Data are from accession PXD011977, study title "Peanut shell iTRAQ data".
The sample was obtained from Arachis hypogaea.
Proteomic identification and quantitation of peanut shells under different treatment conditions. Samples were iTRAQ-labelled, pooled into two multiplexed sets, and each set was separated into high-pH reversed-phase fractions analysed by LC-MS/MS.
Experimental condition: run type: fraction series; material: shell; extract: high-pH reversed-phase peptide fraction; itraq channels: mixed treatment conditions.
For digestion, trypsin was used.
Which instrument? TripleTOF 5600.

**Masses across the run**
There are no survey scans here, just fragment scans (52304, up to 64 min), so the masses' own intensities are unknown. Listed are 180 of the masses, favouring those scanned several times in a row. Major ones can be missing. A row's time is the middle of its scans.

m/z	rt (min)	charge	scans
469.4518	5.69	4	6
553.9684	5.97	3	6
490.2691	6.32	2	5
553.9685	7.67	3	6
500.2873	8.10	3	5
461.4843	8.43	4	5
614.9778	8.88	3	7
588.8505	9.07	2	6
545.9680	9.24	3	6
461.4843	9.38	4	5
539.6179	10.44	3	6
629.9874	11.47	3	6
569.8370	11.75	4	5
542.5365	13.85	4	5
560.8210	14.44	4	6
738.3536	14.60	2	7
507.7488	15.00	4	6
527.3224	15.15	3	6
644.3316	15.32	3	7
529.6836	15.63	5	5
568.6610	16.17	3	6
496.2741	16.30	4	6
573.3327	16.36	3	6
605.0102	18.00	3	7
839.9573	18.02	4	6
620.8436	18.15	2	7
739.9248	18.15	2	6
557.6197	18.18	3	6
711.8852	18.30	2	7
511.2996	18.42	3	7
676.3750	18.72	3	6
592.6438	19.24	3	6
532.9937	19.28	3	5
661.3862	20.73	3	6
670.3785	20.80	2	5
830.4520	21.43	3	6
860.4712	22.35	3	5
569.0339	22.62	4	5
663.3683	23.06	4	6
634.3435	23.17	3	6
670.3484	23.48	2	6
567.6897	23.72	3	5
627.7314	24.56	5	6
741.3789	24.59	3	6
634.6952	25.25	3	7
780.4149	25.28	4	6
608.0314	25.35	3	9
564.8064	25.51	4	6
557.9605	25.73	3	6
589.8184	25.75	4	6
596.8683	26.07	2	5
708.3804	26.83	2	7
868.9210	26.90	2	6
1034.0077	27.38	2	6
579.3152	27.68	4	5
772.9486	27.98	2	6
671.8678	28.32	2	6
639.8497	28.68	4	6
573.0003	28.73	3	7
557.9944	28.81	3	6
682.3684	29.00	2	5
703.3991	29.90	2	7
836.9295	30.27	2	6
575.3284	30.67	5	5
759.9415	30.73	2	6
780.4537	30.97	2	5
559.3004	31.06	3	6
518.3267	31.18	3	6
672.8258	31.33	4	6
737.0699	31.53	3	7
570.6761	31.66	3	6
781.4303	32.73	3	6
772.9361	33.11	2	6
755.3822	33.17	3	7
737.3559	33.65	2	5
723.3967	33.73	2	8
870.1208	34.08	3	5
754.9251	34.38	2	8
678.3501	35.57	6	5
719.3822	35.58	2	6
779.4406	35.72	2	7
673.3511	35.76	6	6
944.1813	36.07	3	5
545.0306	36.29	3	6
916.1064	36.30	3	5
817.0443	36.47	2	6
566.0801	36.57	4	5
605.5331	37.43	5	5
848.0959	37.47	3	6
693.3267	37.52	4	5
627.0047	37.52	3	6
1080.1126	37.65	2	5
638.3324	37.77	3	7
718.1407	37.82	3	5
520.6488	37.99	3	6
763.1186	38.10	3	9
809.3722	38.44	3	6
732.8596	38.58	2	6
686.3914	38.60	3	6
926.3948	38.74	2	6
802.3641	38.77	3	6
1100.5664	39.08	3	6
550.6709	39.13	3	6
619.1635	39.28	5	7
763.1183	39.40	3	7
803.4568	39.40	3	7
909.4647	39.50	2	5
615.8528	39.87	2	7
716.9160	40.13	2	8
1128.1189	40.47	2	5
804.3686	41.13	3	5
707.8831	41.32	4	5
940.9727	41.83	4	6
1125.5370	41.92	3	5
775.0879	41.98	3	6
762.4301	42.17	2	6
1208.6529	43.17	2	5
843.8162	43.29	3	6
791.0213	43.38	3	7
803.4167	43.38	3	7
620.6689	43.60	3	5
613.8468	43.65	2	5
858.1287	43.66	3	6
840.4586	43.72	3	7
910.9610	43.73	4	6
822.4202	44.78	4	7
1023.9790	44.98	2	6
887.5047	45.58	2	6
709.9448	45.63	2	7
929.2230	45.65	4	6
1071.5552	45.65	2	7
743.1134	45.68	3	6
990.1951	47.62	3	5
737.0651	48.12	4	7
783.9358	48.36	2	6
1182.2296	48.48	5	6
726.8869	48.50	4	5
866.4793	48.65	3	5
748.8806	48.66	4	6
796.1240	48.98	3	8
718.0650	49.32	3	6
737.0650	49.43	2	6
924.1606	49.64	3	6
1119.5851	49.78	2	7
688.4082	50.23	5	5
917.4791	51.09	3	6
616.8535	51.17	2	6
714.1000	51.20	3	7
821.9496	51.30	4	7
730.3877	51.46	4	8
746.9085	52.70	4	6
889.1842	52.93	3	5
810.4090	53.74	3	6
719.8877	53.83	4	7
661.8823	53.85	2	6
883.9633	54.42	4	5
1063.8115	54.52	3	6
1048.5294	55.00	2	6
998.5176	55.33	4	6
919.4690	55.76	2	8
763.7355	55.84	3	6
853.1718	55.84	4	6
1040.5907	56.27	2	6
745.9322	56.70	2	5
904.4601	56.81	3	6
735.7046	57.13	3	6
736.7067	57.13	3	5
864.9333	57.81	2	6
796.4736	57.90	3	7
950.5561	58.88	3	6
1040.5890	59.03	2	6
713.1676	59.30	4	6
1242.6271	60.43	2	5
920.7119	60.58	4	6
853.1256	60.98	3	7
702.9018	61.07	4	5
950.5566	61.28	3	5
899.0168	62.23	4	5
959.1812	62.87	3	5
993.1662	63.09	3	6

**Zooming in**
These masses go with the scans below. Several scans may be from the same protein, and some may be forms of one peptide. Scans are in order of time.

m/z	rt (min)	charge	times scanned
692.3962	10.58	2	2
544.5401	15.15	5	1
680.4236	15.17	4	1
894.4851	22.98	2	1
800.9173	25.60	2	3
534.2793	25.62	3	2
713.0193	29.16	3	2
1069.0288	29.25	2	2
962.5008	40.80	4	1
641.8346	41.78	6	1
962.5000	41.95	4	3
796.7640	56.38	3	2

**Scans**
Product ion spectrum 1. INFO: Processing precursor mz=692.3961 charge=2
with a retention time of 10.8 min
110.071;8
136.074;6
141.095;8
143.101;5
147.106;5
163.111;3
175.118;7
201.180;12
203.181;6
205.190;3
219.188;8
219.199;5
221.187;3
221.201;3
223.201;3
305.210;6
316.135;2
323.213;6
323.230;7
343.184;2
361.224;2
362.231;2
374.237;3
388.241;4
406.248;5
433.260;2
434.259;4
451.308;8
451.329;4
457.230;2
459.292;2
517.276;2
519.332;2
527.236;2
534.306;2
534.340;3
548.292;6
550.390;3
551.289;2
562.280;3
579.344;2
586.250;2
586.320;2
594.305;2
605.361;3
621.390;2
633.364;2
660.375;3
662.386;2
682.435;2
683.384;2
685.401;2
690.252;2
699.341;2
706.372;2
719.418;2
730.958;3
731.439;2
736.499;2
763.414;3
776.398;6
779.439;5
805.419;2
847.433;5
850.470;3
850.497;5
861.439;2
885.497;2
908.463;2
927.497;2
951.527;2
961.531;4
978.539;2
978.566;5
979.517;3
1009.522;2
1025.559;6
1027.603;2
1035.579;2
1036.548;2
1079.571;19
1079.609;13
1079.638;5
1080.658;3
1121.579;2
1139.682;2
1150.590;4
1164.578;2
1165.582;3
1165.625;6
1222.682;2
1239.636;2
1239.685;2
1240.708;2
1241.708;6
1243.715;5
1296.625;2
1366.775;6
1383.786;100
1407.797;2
Labelled peaks: 175.118 y1 +R, 779.439 y7, 850.470 y8 +A, 978.539 y9 +Q, 605.361 b3 +[iTRAQ8plex]-TQA, 662.386 b4 +G, 763.414 b5 +T, 1025.559 b7 +YV, 908.463 b6-H2O, 683.384 precursor-H2O++, 1383.786 precursor, 136.074 immonium Y, 305.210 intact tag
Best hit: [iTRAQ8plex]-TQAGTYVIAR
Conf.: strong, 90%
Source protein: Probable glutamyl endopeptidase, chloroplastic (Ahy_A06g027117, A0A445CMP0)

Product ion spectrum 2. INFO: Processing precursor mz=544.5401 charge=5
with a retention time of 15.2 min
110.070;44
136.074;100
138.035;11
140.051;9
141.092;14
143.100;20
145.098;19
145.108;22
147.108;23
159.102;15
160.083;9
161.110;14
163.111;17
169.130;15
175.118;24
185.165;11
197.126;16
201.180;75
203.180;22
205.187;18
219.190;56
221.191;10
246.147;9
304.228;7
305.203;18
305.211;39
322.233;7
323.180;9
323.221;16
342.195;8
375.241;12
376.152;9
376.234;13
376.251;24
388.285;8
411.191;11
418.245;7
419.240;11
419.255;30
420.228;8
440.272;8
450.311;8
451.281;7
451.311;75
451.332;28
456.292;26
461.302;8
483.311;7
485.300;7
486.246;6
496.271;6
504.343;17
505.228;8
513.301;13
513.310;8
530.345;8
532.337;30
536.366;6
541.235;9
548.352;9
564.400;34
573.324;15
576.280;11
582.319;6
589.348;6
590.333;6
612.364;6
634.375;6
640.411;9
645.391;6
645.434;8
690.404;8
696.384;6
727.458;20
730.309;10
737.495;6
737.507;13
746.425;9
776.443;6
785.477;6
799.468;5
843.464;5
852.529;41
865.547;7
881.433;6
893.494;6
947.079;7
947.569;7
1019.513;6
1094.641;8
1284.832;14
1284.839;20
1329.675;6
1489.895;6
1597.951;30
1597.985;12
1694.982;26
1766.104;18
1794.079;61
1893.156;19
Labelled peaks: 451.311 y1 +K[iTRAQ8plex], 564.400 y2 +L, 727.458 y3 +Y, 737.507 b1 +[iTRAQ8plex]-K[iTRAQ8plex], 852.529 b2 +D, 1284.839 b3 +K[iTRAQ8plex], 461.302 b4+++ +P, 1597.951 b6 +SE, 799.468 b6++, 1694.982 b7 +P, 1794.079 b8 +V, 1893.156 b9 +V, 947.079 b9++, 136.074 immonium Y, 305.211 intact tag
Best hit: [iTRAQ8plex]-K[iTRAQ8plex]DK[iTRAQ8plex]PSEPVVVYLK[iTRAQ8plex]
Conf.: very strong, 99%
Source protein: C2H2-type domain-containing protein (Ahy_B08g093969, A0A444Y7G0)

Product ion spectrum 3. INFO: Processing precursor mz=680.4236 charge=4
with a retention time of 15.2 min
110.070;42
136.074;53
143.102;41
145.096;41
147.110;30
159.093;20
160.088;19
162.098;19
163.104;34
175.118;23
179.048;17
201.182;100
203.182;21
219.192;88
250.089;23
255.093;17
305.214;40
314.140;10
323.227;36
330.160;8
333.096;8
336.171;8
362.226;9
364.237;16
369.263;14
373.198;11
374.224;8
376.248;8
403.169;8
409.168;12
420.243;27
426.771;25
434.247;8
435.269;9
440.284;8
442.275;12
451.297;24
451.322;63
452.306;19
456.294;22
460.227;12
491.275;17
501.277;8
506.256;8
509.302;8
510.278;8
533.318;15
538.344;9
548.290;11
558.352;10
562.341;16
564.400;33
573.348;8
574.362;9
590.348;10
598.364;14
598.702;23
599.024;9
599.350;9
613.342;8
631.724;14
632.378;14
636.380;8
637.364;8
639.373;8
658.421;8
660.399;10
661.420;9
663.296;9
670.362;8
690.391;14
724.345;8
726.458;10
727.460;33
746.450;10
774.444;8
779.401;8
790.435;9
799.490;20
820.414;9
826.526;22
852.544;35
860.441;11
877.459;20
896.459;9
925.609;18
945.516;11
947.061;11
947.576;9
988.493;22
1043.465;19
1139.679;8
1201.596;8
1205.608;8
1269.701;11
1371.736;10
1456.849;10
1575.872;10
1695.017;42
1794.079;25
The same neutral mass as scan 2, in a different charge state and at about the same time. Shared peaks include that scan's b2, b7, b8, y1, y2 and y3.
Labelled peaks: 451.322 y1 +K[iTRAQ8plex], 564.400 y2 +L, 727.460 y3 +Y, 364.237 y3++, 826.526 y4 +V, 925.609 y5 +V, 369.263 b1++ +[iTRAQ8plex]-K[iTRAQ8plex], 852.544 b2 +D, 426.771 b2++, 799.490 b6++, 533.318 b6+++, 1695.017 b7 +P, 1794.079 b8 +V, 598.702 b8+++, 631.724 b9+++ +V, 660.399 y9-H2O++, 726.458 b5-NH3++, 136.074 immonium Y, 305.214 intact tag
Best hit: [iTRAQ8plex]-K[iTRAQ8plex]DK[iTRAQ8plex]PSEPVVVYLK[iTRAQ8plex]
Conf.: very strong, 99%
Source protein: C2H2-type domain-containing protein (Ahy_B08g093969, A0A444Y7G0)

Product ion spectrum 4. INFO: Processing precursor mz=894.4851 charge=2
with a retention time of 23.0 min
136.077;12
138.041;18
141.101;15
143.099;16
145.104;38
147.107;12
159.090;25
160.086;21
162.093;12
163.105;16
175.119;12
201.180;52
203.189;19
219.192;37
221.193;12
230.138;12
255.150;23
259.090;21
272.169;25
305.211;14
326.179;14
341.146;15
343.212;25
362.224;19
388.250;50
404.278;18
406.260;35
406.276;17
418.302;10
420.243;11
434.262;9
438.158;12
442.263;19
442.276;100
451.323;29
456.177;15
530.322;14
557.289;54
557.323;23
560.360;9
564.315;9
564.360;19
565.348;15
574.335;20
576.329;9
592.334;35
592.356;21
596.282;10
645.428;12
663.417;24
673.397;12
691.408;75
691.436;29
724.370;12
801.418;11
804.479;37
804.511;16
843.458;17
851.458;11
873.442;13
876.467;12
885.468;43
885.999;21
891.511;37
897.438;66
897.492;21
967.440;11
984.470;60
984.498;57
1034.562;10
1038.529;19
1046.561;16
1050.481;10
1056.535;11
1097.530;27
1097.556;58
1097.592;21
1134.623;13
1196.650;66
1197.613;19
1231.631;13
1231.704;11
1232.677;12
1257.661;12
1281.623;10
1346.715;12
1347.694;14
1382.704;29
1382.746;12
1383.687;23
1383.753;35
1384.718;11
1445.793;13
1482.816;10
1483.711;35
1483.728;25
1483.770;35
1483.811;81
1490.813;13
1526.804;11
Labelled peaks: 175.119 y1 +R, 272.169 y2 +P, 343.212 y3 +A, 442.276 y4 +V, 897.438 y9, 984.470 y10 +S, 1097.556 y11 +I, 1382.704 y13 +WV, 406.260 b1 +[iTRAQ8plex]-T, 592.334 b2 +W, 691.408 b3 +V, 804.479 b4 +I, 891.511 b5 +S, 255.150 y2-NH3, 326.179 y3-NH3, 967.440 y10-NH3, 574.335 b2-H2O, 673.397 b3-H2O, 663.417 a3, 885.468 precursor-H2O++, 341.146 internal PGAD, 159.090 immonium W, 305.211 intact tag
Best hit: [iTRAQ8plex]-TWVISPGADDVAPR
Conf.: very strong, 99%
Source protein: Probable glutamyl endopeptidase, chloroplastic (Ahy_A06g027117, A0A445CMP0)

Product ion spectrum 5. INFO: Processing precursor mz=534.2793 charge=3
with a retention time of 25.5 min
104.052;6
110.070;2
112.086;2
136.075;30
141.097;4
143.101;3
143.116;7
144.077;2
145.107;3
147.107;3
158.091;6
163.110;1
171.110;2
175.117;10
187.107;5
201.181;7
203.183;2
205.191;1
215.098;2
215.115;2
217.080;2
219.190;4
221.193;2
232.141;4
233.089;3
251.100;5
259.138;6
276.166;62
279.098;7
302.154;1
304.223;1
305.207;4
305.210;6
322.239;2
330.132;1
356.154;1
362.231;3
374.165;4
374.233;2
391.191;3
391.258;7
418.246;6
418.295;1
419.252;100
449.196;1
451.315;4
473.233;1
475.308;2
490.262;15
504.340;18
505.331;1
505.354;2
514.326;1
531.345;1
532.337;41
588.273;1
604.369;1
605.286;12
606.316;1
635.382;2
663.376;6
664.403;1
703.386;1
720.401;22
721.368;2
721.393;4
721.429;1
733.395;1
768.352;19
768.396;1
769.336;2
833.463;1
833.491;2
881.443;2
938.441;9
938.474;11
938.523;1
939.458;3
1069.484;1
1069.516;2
Labelled peaks: 175.117 y1 +R, 276.166 y2 +T, 391.191 y3 +D, 490.262 y4 +V, 605.286 y5 +D, 768.352 y6 +Y, 881.443 y7 +I, 938.474 y8 +G, 1069.484 y9 +M, 419.252 b1 +[iTRAQ8plex]-N, 532.337 b2 +I, 663.376 b3 +M, 720.401 b4 +G, 833.491 b5 +I, 158.091 y1-NH3, 259.138 y2-NH3, 374.165 y3-NH3, 473.233 y4-NH3, 588.273 y5-NH3, 514.326 b2-H2O, 703.386 b4-NH3, 391.258 a1, 504.340 a2, 635.382 a3, 143.116 internal GI-CO, 171.110 internal GI, 217.080 internal DT, 251.100 internal YD-CO, 279.098 internal YD, 302.154 internal IMG, 104.052 immonium M, 112.086 immonium R-NH3, 136.075 immonium Y, 305.210 intact tag
Best hit: [iTRAQ8plex]-NIMGIYDVDTR
Conf.: very strong, 99%
Source protein: Carbamoyl phosphate synthase small chain, chloroplastic (Ahy_A10g048554, A0A445B5D2)

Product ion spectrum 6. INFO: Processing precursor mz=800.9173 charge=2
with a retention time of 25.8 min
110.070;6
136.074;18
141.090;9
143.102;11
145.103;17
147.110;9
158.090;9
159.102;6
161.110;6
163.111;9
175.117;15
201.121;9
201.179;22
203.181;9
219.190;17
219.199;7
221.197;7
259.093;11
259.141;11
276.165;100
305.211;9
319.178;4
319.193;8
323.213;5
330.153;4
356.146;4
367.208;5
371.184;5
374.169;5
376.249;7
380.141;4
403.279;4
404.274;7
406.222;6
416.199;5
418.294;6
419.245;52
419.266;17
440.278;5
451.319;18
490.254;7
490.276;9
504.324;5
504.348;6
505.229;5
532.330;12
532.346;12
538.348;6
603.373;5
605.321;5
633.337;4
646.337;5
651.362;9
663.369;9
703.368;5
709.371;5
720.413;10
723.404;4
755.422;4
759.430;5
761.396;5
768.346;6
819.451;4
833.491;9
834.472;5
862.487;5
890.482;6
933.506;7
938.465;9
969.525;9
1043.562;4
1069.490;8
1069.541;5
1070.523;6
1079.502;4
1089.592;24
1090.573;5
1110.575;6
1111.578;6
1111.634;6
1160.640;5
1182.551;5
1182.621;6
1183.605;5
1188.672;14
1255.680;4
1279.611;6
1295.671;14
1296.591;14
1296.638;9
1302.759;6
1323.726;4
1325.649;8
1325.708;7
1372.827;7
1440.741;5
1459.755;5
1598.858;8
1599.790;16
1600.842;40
The same neutral mass as scan 5, at another charge and at about the same time. Recurring here: that scan's b4, b5, y1, y2, y4, y6, y8 and y9.
Labelled peaks: 175.117 y1 +R, 276.165 y2 +T, 490.254 y4 +VD, 768.346 y6 +YD, 938.465 y8 +GI, 1069.490 y9 +M, 419.245 b1 +[iTRAQ8plex]-N, 532.346 b2 +I, 663.369 b3 +M, 720.413 b4 +G, 833.491 b5 +I, 1111.578 b7 +YD, 1325.649 b9 +VD, 158.090 y1-NH3, 259.141 y2-NH3, 374.169 y3-NH3, 646.337 b3-NH3, 703.368 b4-NH3, 504.348 a2, 136.074 immonium Y, 305.211 intact tag
Best hit: [iTRAQ8plex]-NIMGIYDVDTR
Conf.: very strong, 99%
Source protein: Carbamoyl phosphate synthase small chain, chloroplastic (Ahy_A10g048554, A0A445B5D2)

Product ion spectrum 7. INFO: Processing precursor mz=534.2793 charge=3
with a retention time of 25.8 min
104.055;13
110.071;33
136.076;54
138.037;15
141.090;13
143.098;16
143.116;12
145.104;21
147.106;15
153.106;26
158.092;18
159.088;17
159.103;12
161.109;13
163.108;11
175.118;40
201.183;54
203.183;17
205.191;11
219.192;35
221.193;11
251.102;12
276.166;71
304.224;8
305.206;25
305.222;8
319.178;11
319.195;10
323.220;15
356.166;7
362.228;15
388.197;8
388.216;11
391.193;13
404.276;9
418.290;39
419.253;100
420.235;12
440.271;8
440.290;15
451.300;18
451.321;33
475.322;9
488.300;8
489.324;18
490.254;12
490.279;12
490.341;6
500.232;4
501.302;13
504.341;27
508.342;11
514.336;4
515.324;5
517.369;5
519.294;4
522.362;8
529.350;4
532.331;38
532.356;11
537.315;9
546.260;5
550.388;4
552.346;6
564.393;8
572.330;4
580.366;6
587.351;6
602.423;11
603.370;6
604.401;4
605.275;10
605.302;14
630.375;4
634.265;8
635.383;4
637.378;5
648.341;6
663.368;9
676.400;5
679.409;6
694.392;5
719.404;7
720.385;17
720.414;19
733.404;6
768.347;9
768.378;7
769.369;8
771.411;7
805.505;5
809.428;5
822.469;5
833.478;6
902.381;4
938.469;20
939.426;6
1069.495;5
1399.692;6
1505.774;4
The same precursor as scan 5 and at about the same time. The peaks in common include scan 5's b5, y1, y2, y3, y4, y6, y8 and y9.
Labelled peaks: 175.118 y1 +R, 276.166 y2 +T, 391.193 y3 +D, 490.254 y4 +V, 768.347 y6 +YD, 938.469 y8 +GI, 1069.495 y9 +M, 419.253 b1 +[iTRAQ8plex]-N, 532.331 b2 +I, 663.368 b3 +M, 720.414 b4 +G, 833.478 b5 +I, 158.092 y1-NH3, 514.336 b2-H2O, 504.341 a2, 635.383 a3, 104.055 immonium M, 136.076 immonium Y
Best hit: [iTRAQ8plex]-NIMGIYDVDTR
Conf.: very strong, 99%
Source protein: Carbamoyl phosphate synthase small chain, chloroplastic (Ahy_A10g048554, A0A445B5D2)

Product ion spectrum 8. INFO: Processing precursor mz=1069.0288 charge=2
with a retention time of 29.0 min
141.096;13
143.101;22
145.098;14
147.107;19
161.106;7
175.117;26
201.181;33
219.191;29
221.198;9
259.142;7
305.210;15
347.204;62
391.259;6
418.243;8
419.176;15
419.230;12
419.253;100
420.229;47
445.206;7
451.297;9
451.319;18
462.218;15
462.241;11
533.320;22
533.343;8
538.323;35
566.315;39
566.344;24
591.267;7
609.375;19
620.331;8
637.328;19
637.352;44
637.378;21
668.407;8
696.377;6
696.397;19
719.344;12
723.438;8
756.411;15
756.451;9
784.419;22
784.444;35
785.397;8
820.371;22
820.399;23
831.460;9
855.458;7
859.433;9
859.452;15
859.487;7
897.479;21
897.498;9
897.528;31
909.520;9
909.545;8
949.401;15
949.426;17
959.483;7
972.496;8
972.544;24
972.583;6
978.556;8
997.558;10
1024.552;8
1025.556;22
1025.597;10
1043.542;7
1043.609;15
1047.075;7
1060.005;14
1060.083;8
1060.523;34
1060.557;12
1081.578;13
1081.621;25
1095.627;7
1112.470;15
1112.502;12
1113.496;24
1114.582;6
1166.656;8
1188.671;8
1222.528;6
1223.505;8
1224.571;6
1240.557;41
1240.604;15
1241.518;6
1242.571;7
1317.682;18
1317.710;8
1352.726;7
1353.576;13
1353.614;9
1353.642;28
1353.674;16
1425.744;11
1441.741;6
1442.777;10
Labelled peaks: 175.117 y1 +R, 347.204 y3 +AT, 462.218 y4 +D, 591.267 y5 +E, 719.344 y6 +Q, 820.371 y7 +T, 949.426 y8 +E, 1112.470 y9 +Y, 1240.557 y10 +Q, 1353.614 y11 +I, 419.253 b1 +[iTRAQ8plex]-N, 566.315 b2 +F, 637.352 b3 +A, 784.419 b4 +F, 897.528 b5 +I, 1025.556 b6 +Q, 1317.682 b8 +YE, 259.142 y2-NH3, 445.206 y4-NH3, 1222.528 y10-H2O, 1223.505 y10-NH3, 620.331 b3-NH3, 391.259 a1, 538.323 a2, 609.375 a3, 1060.005 precursor-H2O++, 1060.523 precursor-NH3++, 305.210 intact tag
Best hit: [iTRAQ8plex]-NFAFIQYETQEDATR
Conf.: very strong, 99%
Source protein: RRM domain-containing protein (Ahy_A02g005185, A0A445E5Y0)

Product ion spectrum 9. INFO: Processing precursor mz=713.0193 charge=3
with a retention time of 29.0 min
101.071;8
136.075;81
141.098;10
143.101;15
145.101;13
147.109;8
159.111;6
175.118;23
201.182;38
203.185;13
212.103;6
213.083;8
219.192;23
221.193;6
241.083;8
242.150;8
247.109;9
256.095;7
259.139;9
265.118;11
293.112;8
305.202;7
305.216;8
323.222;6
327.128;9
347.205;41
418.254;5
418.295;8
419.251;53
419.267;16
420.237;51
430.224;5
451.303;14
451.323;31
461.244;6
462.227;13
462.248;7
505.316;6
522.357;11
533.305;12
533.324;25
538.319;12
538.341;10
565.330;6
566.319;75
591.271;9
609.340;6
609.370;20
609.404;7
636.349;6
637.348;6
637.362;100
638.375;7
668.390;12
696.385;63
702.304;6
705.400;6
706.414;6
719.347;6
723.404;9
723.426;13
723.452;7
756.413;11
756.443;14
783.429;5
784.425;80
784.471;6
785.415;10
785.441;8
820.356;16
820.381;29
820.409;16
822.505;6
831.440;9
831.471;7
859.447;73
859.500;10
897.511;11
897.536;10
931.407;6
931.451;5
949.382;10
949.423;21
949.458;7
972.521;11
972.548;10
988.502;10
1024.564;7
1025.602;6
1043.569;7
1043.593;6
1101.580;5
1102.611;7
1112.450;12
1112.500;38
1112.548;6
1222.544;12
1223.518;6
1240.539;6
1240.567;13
Same neutral mass as scan 8, at another charge and at about the same time. Recurring here: scan 8's b5, y1, y3, y4, y5, y7, y8 and y10.
Labelled peaks: 175.118 y1 +R, 347.205 y3 +AT, 462.227 y4 +D, 591.271 y5 +E, 820.381 y7 +TQ, 949.423 y8 +E, 1112.500 y9 +Y, 1240.539 y10 +Q, 419.251 b1 +[iTRAQ8plex]-N, 566.319 b2 +F, 637.362 b3 +A, 784.425 b4 +F, 897.511 b5 +I, 259.139 y2-NH3, 702.304 y6-NH3, 931.407 y8-H2O, 1222.544 y10-H2O, 1223.518 y10-NH3, 538.319 a2, 609.370 a3, 242.150 internal IQ, 265.118 internal YE-CO, 293.112 internal YE, 101.071 immonium Q, 136.075 immonium Y
Best hit: [iTRAQ8plex]-NFAFIQYETQEDATR
Conf.: very strong, 99%
Source protein: RRM domain-containing protein (Ahy_A02g005185, A0A445E5Y0)

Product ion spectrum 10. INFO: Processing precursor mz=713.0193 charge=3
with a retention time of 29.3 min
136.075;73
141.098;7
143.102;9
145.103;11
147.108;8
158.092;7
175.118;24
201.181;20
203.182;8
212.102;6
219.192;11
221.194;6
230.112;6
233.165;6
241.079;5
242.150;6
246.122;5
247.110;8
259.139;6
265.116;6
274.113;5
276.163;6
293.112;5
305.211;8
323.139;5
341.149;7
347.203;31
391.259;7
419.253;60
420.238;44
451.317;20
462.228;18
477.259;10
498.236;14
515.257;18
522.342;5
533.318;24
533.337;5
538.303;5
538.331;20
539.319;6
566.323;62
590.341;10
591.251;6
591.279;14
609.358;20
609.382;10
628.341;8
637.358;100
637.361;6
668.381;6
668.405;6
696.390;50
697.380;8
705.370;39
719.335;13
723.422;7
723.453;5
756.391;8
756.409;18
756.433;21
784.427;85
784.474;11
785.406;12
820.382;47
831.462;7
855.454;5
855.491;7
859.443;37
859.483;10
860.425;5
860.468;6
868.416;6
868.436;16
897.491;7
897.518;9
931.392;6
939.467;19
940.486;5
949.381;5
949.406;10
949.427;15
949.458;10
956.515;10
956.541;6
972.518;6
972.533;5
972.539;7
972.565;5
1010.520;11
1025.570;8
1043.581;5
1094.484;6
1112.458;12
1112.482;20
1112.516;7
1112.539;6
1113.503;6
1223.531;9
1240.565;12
The same precursor as scan 9 and at about the same time. Shared peaks include that scan's y1, y3, y4, y5, y7, y8, y9 and y10.
Labelled peaks: 175.118 y1 +R, 276.163 y2 +T, 347.203 y3 +A, 462.228 y4 +D, 591.279 y5 +E, 719.335 y6 +Q, 820.382 y7 +T, 949.427 y8 +E, 1112.482 y9 +Y, 1240.565 y10 +Q, 419.253 b1 +[iTRAQ8plex]-N, 566.323 b2 +F, 637.361 b3 +A, 784.427 b4 +F, 897.518 b5 +I, 1025.570 b6 +Q, 158.092 y1-NH3, 259.139 y2-NH3, 1094.484 y9-H2O, 1223.531 y10-NH3, 391.259 a1, 538.331 a2, 609.358 a3, 756.433 a4, 136.075 immonium Y, 305.211 intact tag
Best hit: [iTRAQ8plex]-NFAFIQYETQEDATR
Conf.: very strong, 99%
Source protein: RRM domain-containing protein (Ahy_A02g005185, A0A445E5Y0)

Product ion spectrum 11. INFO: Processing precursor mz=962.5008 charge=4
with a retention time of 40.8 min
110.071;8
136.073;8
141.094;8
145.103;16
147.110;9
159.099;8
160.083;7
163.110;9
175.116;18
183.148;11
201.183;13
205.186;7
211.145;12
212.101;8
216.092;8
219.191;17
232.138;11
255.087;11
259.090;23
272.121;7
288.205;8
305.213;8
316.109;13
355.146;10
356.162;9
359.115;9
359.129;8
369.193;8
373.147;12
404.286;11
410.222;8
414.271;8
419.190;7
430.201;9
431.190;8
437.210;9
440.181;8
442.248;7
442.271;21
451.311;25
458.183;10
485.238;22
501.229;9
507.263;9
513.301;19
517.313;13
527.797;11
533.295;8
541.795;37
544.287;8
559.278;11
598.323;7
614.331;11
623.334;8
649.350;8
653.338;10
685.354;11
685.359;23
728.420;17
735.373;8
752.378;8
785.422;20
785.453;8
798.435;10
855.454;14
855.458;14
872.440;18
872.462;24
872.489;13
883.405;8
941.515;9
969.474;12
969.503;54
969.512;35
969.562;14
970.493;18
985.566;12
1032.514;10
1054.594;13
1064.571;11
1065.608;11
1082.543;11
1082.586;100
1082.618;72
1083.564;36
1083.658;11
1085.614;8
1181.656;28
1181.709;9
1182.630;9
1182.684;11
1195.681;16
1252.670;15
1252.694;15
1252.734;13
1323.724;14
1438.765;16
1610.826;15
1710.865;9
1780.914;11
Labelled peaks: 175.116 y1 +R, 232.138 y2 +G, 517.313 y5 +SVV, 785.422 y8 +GPN, 872.462 y9 +S, 1195.681 y12 +IPL, 1323.724 y13 +Q, 969.512 y19++, 442.271 b1 +[iTRAQ8plex]-H, 513.301 b2 +A, 685.359 b4 +GD, 798.435 b5 +L, 855.458 b6 +G, 969.503 b7 +N, 1082.586 b8 +I, 541.795 b8++, 1181.656 b9 +V, 1252.694 b10 +A, 1438.765 b12 +N[Deamidated]A, 1610.826 b14 +DG, 855.454 b15++ +V, 1780.914 b16 +A, 614.331 y6-NH3, 1064.571 b8-H2O, 533.295 b8-NH3++, 1032.514 b19-H2O++, 414.271 a1, 941.515 a7, 1054.594 a8, 183.148 internal IP-CO, 211.145 internal IP, 212.101 internal PN, 110.071 immonium H, 305.213 intact tag
Best hit: [iTRAQ8plex]-HAGDLGNIVAN[Deamidated]ADGVAEATIVDN[Deamidated]QIPLSGPNSVVGR
Conf.: weak, 40%
Could also be: [iTRAQ8plex]-HAGDLGNIVANADGVAEATIVDN[Deamidated]QIPLSGPNSVVGR selected as M+1 (very weak, 25%); [iTRAQ8plex]-HAGDLGNIVAN[Deamidated]ADGVAEATIVDNQIPLSGPNSVVGR selected as M+1 (very weak, 15%); [iTRAQ8plex]-HAGDLGN[Deamidated]IVANADGVAEATIVDN[Deamidated]QIPLSGPNSVVGR (very weak, 10%)
Source protein: Superoxide dismutase [Cu-Zn] (Ahy_A03g016970, A0A445E4U2)

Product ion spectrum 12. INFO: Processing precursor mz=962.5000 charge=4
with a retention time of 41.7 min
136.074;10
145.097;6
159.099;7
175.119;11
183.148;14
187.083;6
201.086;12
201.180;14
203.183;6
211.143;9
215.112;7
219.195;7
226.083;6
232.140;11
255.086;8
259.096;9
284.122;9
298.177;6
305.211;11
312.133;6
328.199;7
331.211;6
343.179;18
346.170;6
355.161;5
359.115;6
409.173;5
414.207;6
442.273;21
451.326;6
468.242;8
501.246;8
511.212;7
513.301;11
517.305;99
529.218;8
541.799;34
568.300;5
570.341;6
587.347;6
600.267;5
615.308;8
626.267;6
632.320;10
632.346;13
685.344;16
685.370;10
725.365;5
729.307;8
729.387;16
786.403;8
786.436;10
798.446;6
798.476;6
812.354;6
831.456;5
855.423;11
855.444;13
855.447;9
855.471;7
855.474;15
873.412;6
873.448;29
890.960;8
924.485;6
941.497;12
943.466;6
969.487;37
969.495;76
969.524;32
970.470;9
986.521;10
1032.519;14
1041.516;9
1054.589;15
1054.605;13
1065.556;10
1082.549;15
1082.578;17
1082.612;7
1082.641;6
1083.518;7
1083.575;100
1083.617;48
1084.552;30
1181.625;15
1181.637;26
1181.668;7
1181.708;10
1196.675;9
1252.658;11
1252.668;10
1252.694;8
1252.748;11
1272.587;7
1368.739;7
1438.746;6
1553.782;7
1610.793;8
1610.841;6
Labelled peaks: 175.119 y1 +R, 232.140 y2 +G, 331.211 y3 +V, 517.305 y5 +SV, 632.346 y6 +N[Deamidated], 729.387 y7 +P, 786.403 y8 +G, 873.448 y9 +S, 986.521 y10 +L, 1083.575 y11 +P, 1196.675 y12 +I, 969.524 y19++, 442.273 b1 +[iTRAQ8plex]-H, 513.301 b2 +A, 570.341 b3 +G, 685.370 b4 +D, 343.179 b4++, 798.446 b5 +L, 855.471 b6 +G, 969.495 b7 +N, 1082.578 b8 +I, 541.799 b8++, 1181.668 b9 +V, 1252.694 b10 +A, 1438.746 b12 +N[Deamidated]A, 1553.782 b13 +D, 1610.793 b14 +G, 855.444 b15++ +V, 890.960 b16++ +A, 1041.516 b19++ +EAT, 215.112 y2-NH3, 615.308 y6-NH3, 855.423 y9-H2O, 1065.556 b8-NH3, 1032.519 b19-H2O++, 1054.589 a8, 183.148 internal IP-CO, 201.086 internal AE, 211.143 internal IP, 298.177 internal PLS, 305.211 intact tag
Best hit: [iTRAQ8plex]-HAGDLGNIVAN[Deamidated]ADGVAEATIVDNQIPLSGPN[Deamidated]SVVGR
Conf.: strong, 90%
Source protein: Superoxide dismutase [Cu-Zn] (Ahy_A03g016970, A0A445E4U2)

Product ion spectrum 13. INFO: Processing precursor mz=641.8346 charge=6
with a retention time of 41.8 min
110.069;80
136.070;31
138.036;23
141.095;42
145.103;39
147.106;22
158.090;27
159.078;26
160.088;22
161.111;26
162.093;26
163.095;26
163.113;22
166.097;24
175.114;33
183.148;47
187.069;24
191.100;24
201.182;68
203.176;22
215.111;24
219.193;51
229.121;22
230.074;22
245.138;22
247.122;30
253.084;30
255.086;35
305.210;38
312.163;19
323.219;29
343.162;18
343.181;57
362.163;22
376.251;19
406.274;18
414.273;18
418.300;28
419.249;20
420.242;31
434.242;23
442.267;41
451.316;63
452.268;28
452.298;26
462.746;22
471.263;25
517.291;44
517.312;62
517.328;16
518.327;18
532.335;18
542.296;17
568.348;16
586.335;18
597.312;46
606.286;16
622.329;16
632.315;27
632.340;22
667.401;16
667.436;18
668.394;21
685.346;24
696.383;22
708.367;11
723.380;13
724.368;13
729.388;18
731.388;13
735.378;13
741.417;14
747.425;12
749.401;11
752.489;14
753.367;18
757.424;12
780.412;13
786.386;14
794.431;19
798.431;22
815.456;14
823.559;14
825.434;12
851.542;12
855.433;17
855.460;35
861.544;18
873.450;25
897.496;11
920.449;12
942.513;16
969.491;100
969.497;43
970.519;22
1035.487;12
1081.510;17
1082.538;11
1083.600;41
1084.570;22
Relative to scan 12, the neutral mass is about 1.01 Da lighter. Recurring here: scan 12's b4++, b5, b6, b7, y5, y6, y7 and y9.
Labelled peaks: 517.312 y5, 632.340 y6 +N[Deamidated], 729.388 y7 +P, 873.450 y9 +SG, 1083.600 y11 +PL, 542.296 y11++, 442.267 b1 +[iTRAQ8plex]-H, 685.346 b4 +AGD, 343.181 b4++, 798.431 b5 +L, 855.460 b6 +G, 969.497 b7 +N, 158.090 y1-NH3, 215.111 y2-NH3, 855.433 y9-H2O, 414.273 a1, 343.162 internal GDLG, 110.069 immonium H, 305.210 intact tag
Best hit: [iTRAQ8plex]-HAGDLGNIVANADGVAEATIVDNQIPLSGPN[Deamidated]SVVGR
Conf.: moderate, 80%
Source protein: Superoxide dismutase [Cu-Zn] (Ahy_A03g016970, A0A445E4U2), if the peptide is right

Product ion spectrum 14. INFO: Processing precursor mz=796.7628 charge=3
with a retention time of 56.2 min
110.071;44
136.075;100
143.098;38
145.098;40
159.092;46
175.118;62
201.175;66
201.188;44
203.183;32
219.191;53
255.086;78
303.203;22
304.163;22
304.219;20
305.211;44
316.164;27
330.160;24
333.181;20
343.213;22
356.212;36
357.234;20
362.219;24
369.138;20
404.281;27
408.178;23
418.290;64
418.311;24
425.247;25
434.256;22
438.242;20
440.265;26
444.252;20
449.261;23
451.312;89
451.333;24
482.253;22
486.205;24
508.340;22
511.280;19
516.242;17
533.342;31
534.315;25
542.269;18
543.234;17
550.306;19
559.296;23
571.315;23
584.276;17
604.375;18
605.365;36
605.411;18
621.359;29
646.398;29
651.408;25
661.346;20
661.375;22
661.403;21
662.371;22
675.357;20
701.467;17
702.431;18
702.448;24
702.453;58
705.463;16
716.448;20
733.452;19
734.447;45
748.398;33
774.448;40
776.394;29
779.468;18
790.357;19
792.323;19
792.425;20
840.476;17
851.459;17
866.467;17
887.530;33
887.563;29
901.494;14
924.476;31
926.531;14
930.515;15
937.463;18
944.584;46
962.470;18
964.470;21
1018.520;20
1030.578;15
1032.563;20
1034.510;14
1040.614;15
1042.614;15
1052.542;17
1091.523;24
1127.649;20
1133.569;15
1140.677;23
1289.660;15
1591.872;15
Labelled peaks: 175.118 y1 +R, 1030.578 y9, 1127.649 y10 +P, 449.261 b2 +[iTRAQ8plex]-GS, 661.346 b4 +PN[Deamidated], 937.463 b6 +EF, 1034.510 b7 +P, 1091.523 b8 +G, 159.092 immonium W, 305.211 intact tag
Best hit: [iTRAQ8plex]-GSPN[Deamidated]EFPGIGPTSALLWLAR
Conf.: very weak, 35%
Source protein: Probable glutamyl endopeptidase, chloroplastic (Ahy_A06g027117, A0A445CMP0), if the peptide is right

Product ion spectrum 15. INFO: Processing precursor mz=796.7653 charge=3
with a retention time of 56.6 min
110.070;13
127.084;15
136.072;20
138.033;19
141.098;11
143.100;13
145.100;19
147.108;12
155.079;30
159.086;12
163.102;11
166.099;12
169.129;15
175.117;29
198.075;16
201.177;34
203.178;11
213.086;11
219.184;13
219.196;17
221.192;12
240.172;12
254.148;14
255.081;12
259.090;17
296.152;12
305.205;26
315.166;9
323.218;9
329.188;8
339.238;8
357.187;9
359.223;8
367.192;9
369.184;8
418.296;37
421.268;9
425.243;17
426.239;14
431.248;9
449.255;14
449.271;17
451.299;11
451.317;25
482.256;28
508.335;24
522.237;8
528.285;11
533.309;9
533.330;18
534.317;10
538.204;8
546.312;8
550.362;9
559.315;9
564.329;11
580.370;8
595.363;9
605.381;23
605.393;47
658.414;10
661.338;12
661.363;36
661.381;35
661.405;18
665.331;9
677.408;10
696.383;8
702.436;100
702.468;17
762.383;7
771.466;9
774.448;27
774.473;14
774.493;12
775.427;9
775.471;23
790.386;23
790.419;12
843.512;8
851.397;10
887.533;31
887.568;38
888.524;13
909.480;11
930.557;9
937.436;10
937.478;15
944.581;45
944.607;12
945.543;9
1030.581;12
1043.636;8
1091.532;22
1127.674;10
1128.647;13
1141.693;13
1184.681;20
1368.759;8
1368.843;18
Labelled peaks: 175.117 y1 +R, 658.414 y5, 1127.674 y10, 564.329 y10++, 1184.681 y11 +G, 449.271 b2 +[iTRAQ8plex]-GS, 546.312 b3 +P, 661.338 b4 +N[Deamidated], 790.386 b5 +E, 1091.532 b8 +FPG, 528.285 y4-NH3, 431.248 b2-H2O, 421.268 a2
Best hit: [iTRAQ8plex]-GSPN[Deamidated]EFPGIGPTSALLWLAR
Conf.: moderate, 70%
Source protein: Probable glutamyl endopeptidase, chloroplastic (Ahy_A06g027117, A0A445CMP0), if the peptide is right

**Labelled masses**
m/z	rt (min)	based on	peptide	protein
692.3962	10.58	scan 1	[iTRAQ8plex]-TQAGTYVIAR	Probable glutamyl endopeptidase, chloroplastic (A0A445CMP0)
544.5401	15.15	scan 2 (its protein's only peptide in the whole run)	[iTRAQ8plex]-K[iTRAQ8plex]DK[iTRAQ8plex]PSEPVVVYLK[iTRAQ8plex]	C2H2-type domain-containing protein (A0A444Y7G0) (rests on one peptide)
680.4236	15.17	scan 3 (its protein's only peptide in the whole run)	[iTRAQ8plex]-K[iTRAQ8plex]DK[iTRAQ8plex]PSEPVVVYLK[iTRAQ8plex]	C2H2-type domain-containing protein (A0A444Y7G0) (rests on one peptide)
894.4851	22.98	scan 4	[iTRAQ8plex]-TWVISPGADDVAPR	Probable glutamyl endopeptidase, chloroplastic (A0A445CMP0)
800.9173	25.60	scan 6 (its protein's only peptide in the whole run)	[iTRAQ8plex]-NIMGIYDVDTR	Carbamoyl phosphate synthase small chain, chloroplastic (A0A445B5D2) (rests on one peptide)
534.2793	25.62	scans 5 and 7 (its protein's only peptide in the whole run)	[iTRAQ8plex]-NIMGIYDVDTR	Carbamoyl phosphate synthase small chain, chloroplastic (A0A445B5D2) (rests on one peptide)
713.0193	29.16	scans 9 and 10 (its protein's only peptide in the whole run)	[iTRAQ8plex]-NFAFIQYETQEDATR	RRM domain-containing protein (A0A445E5Y0) (rests on one peptide)
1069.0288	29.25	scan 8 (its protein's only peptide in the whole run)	[iTRAQ8plex]-NFAFIQYETQEDATR	RRM domain-containing protein (A0A445E5Y0) (rests on one peptide)
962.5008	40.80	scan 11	[iTRAQ8plex]-HAGDLGNIVAN[Deamidated]ADGVAEATIVDN[Deamidated]QIPLSGPNSVVGR (modification uncertain)	Superoxide dismutase [Cu-Zn] (A0A445E4U2)
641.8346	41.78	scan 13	[iTRAQ8plex]-HAGDLGNIVANADGVAEATIVDNQIPLSGPN[Deamidated]SVVGR (uncertain)	Superoxide dismutase [Cu-Zn] (A0A445E4U2), if the peptide is right
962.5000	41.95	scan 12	[iTRAQ8plex]-HAGDLGNIVAN[Deamidated]ADGVAEATIVDNQIPLSGPN[Deamidated]SVVGR	Superoxide dismutase [Cu-Zn] (A0A445E4U2)
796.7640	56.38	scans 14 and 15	[iTRAQ8plex]-GSPN[Deamidated]EFPGIGPTSALLWLAR (uncertain)	Probable glutamyl endopeptidase, chloroplastic (A0A445CMP0), if the peptide is right

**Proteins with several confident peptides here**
- Scans 1 and 4: 2 peptides of Probable glutamyl endopeptidase, chloroplastic (Ahy_A06g027117, A0A445CMP0). These scans cover residues 545-558 and 580-589 of its 1085 residues. Scans 14 and 15 may belong here too.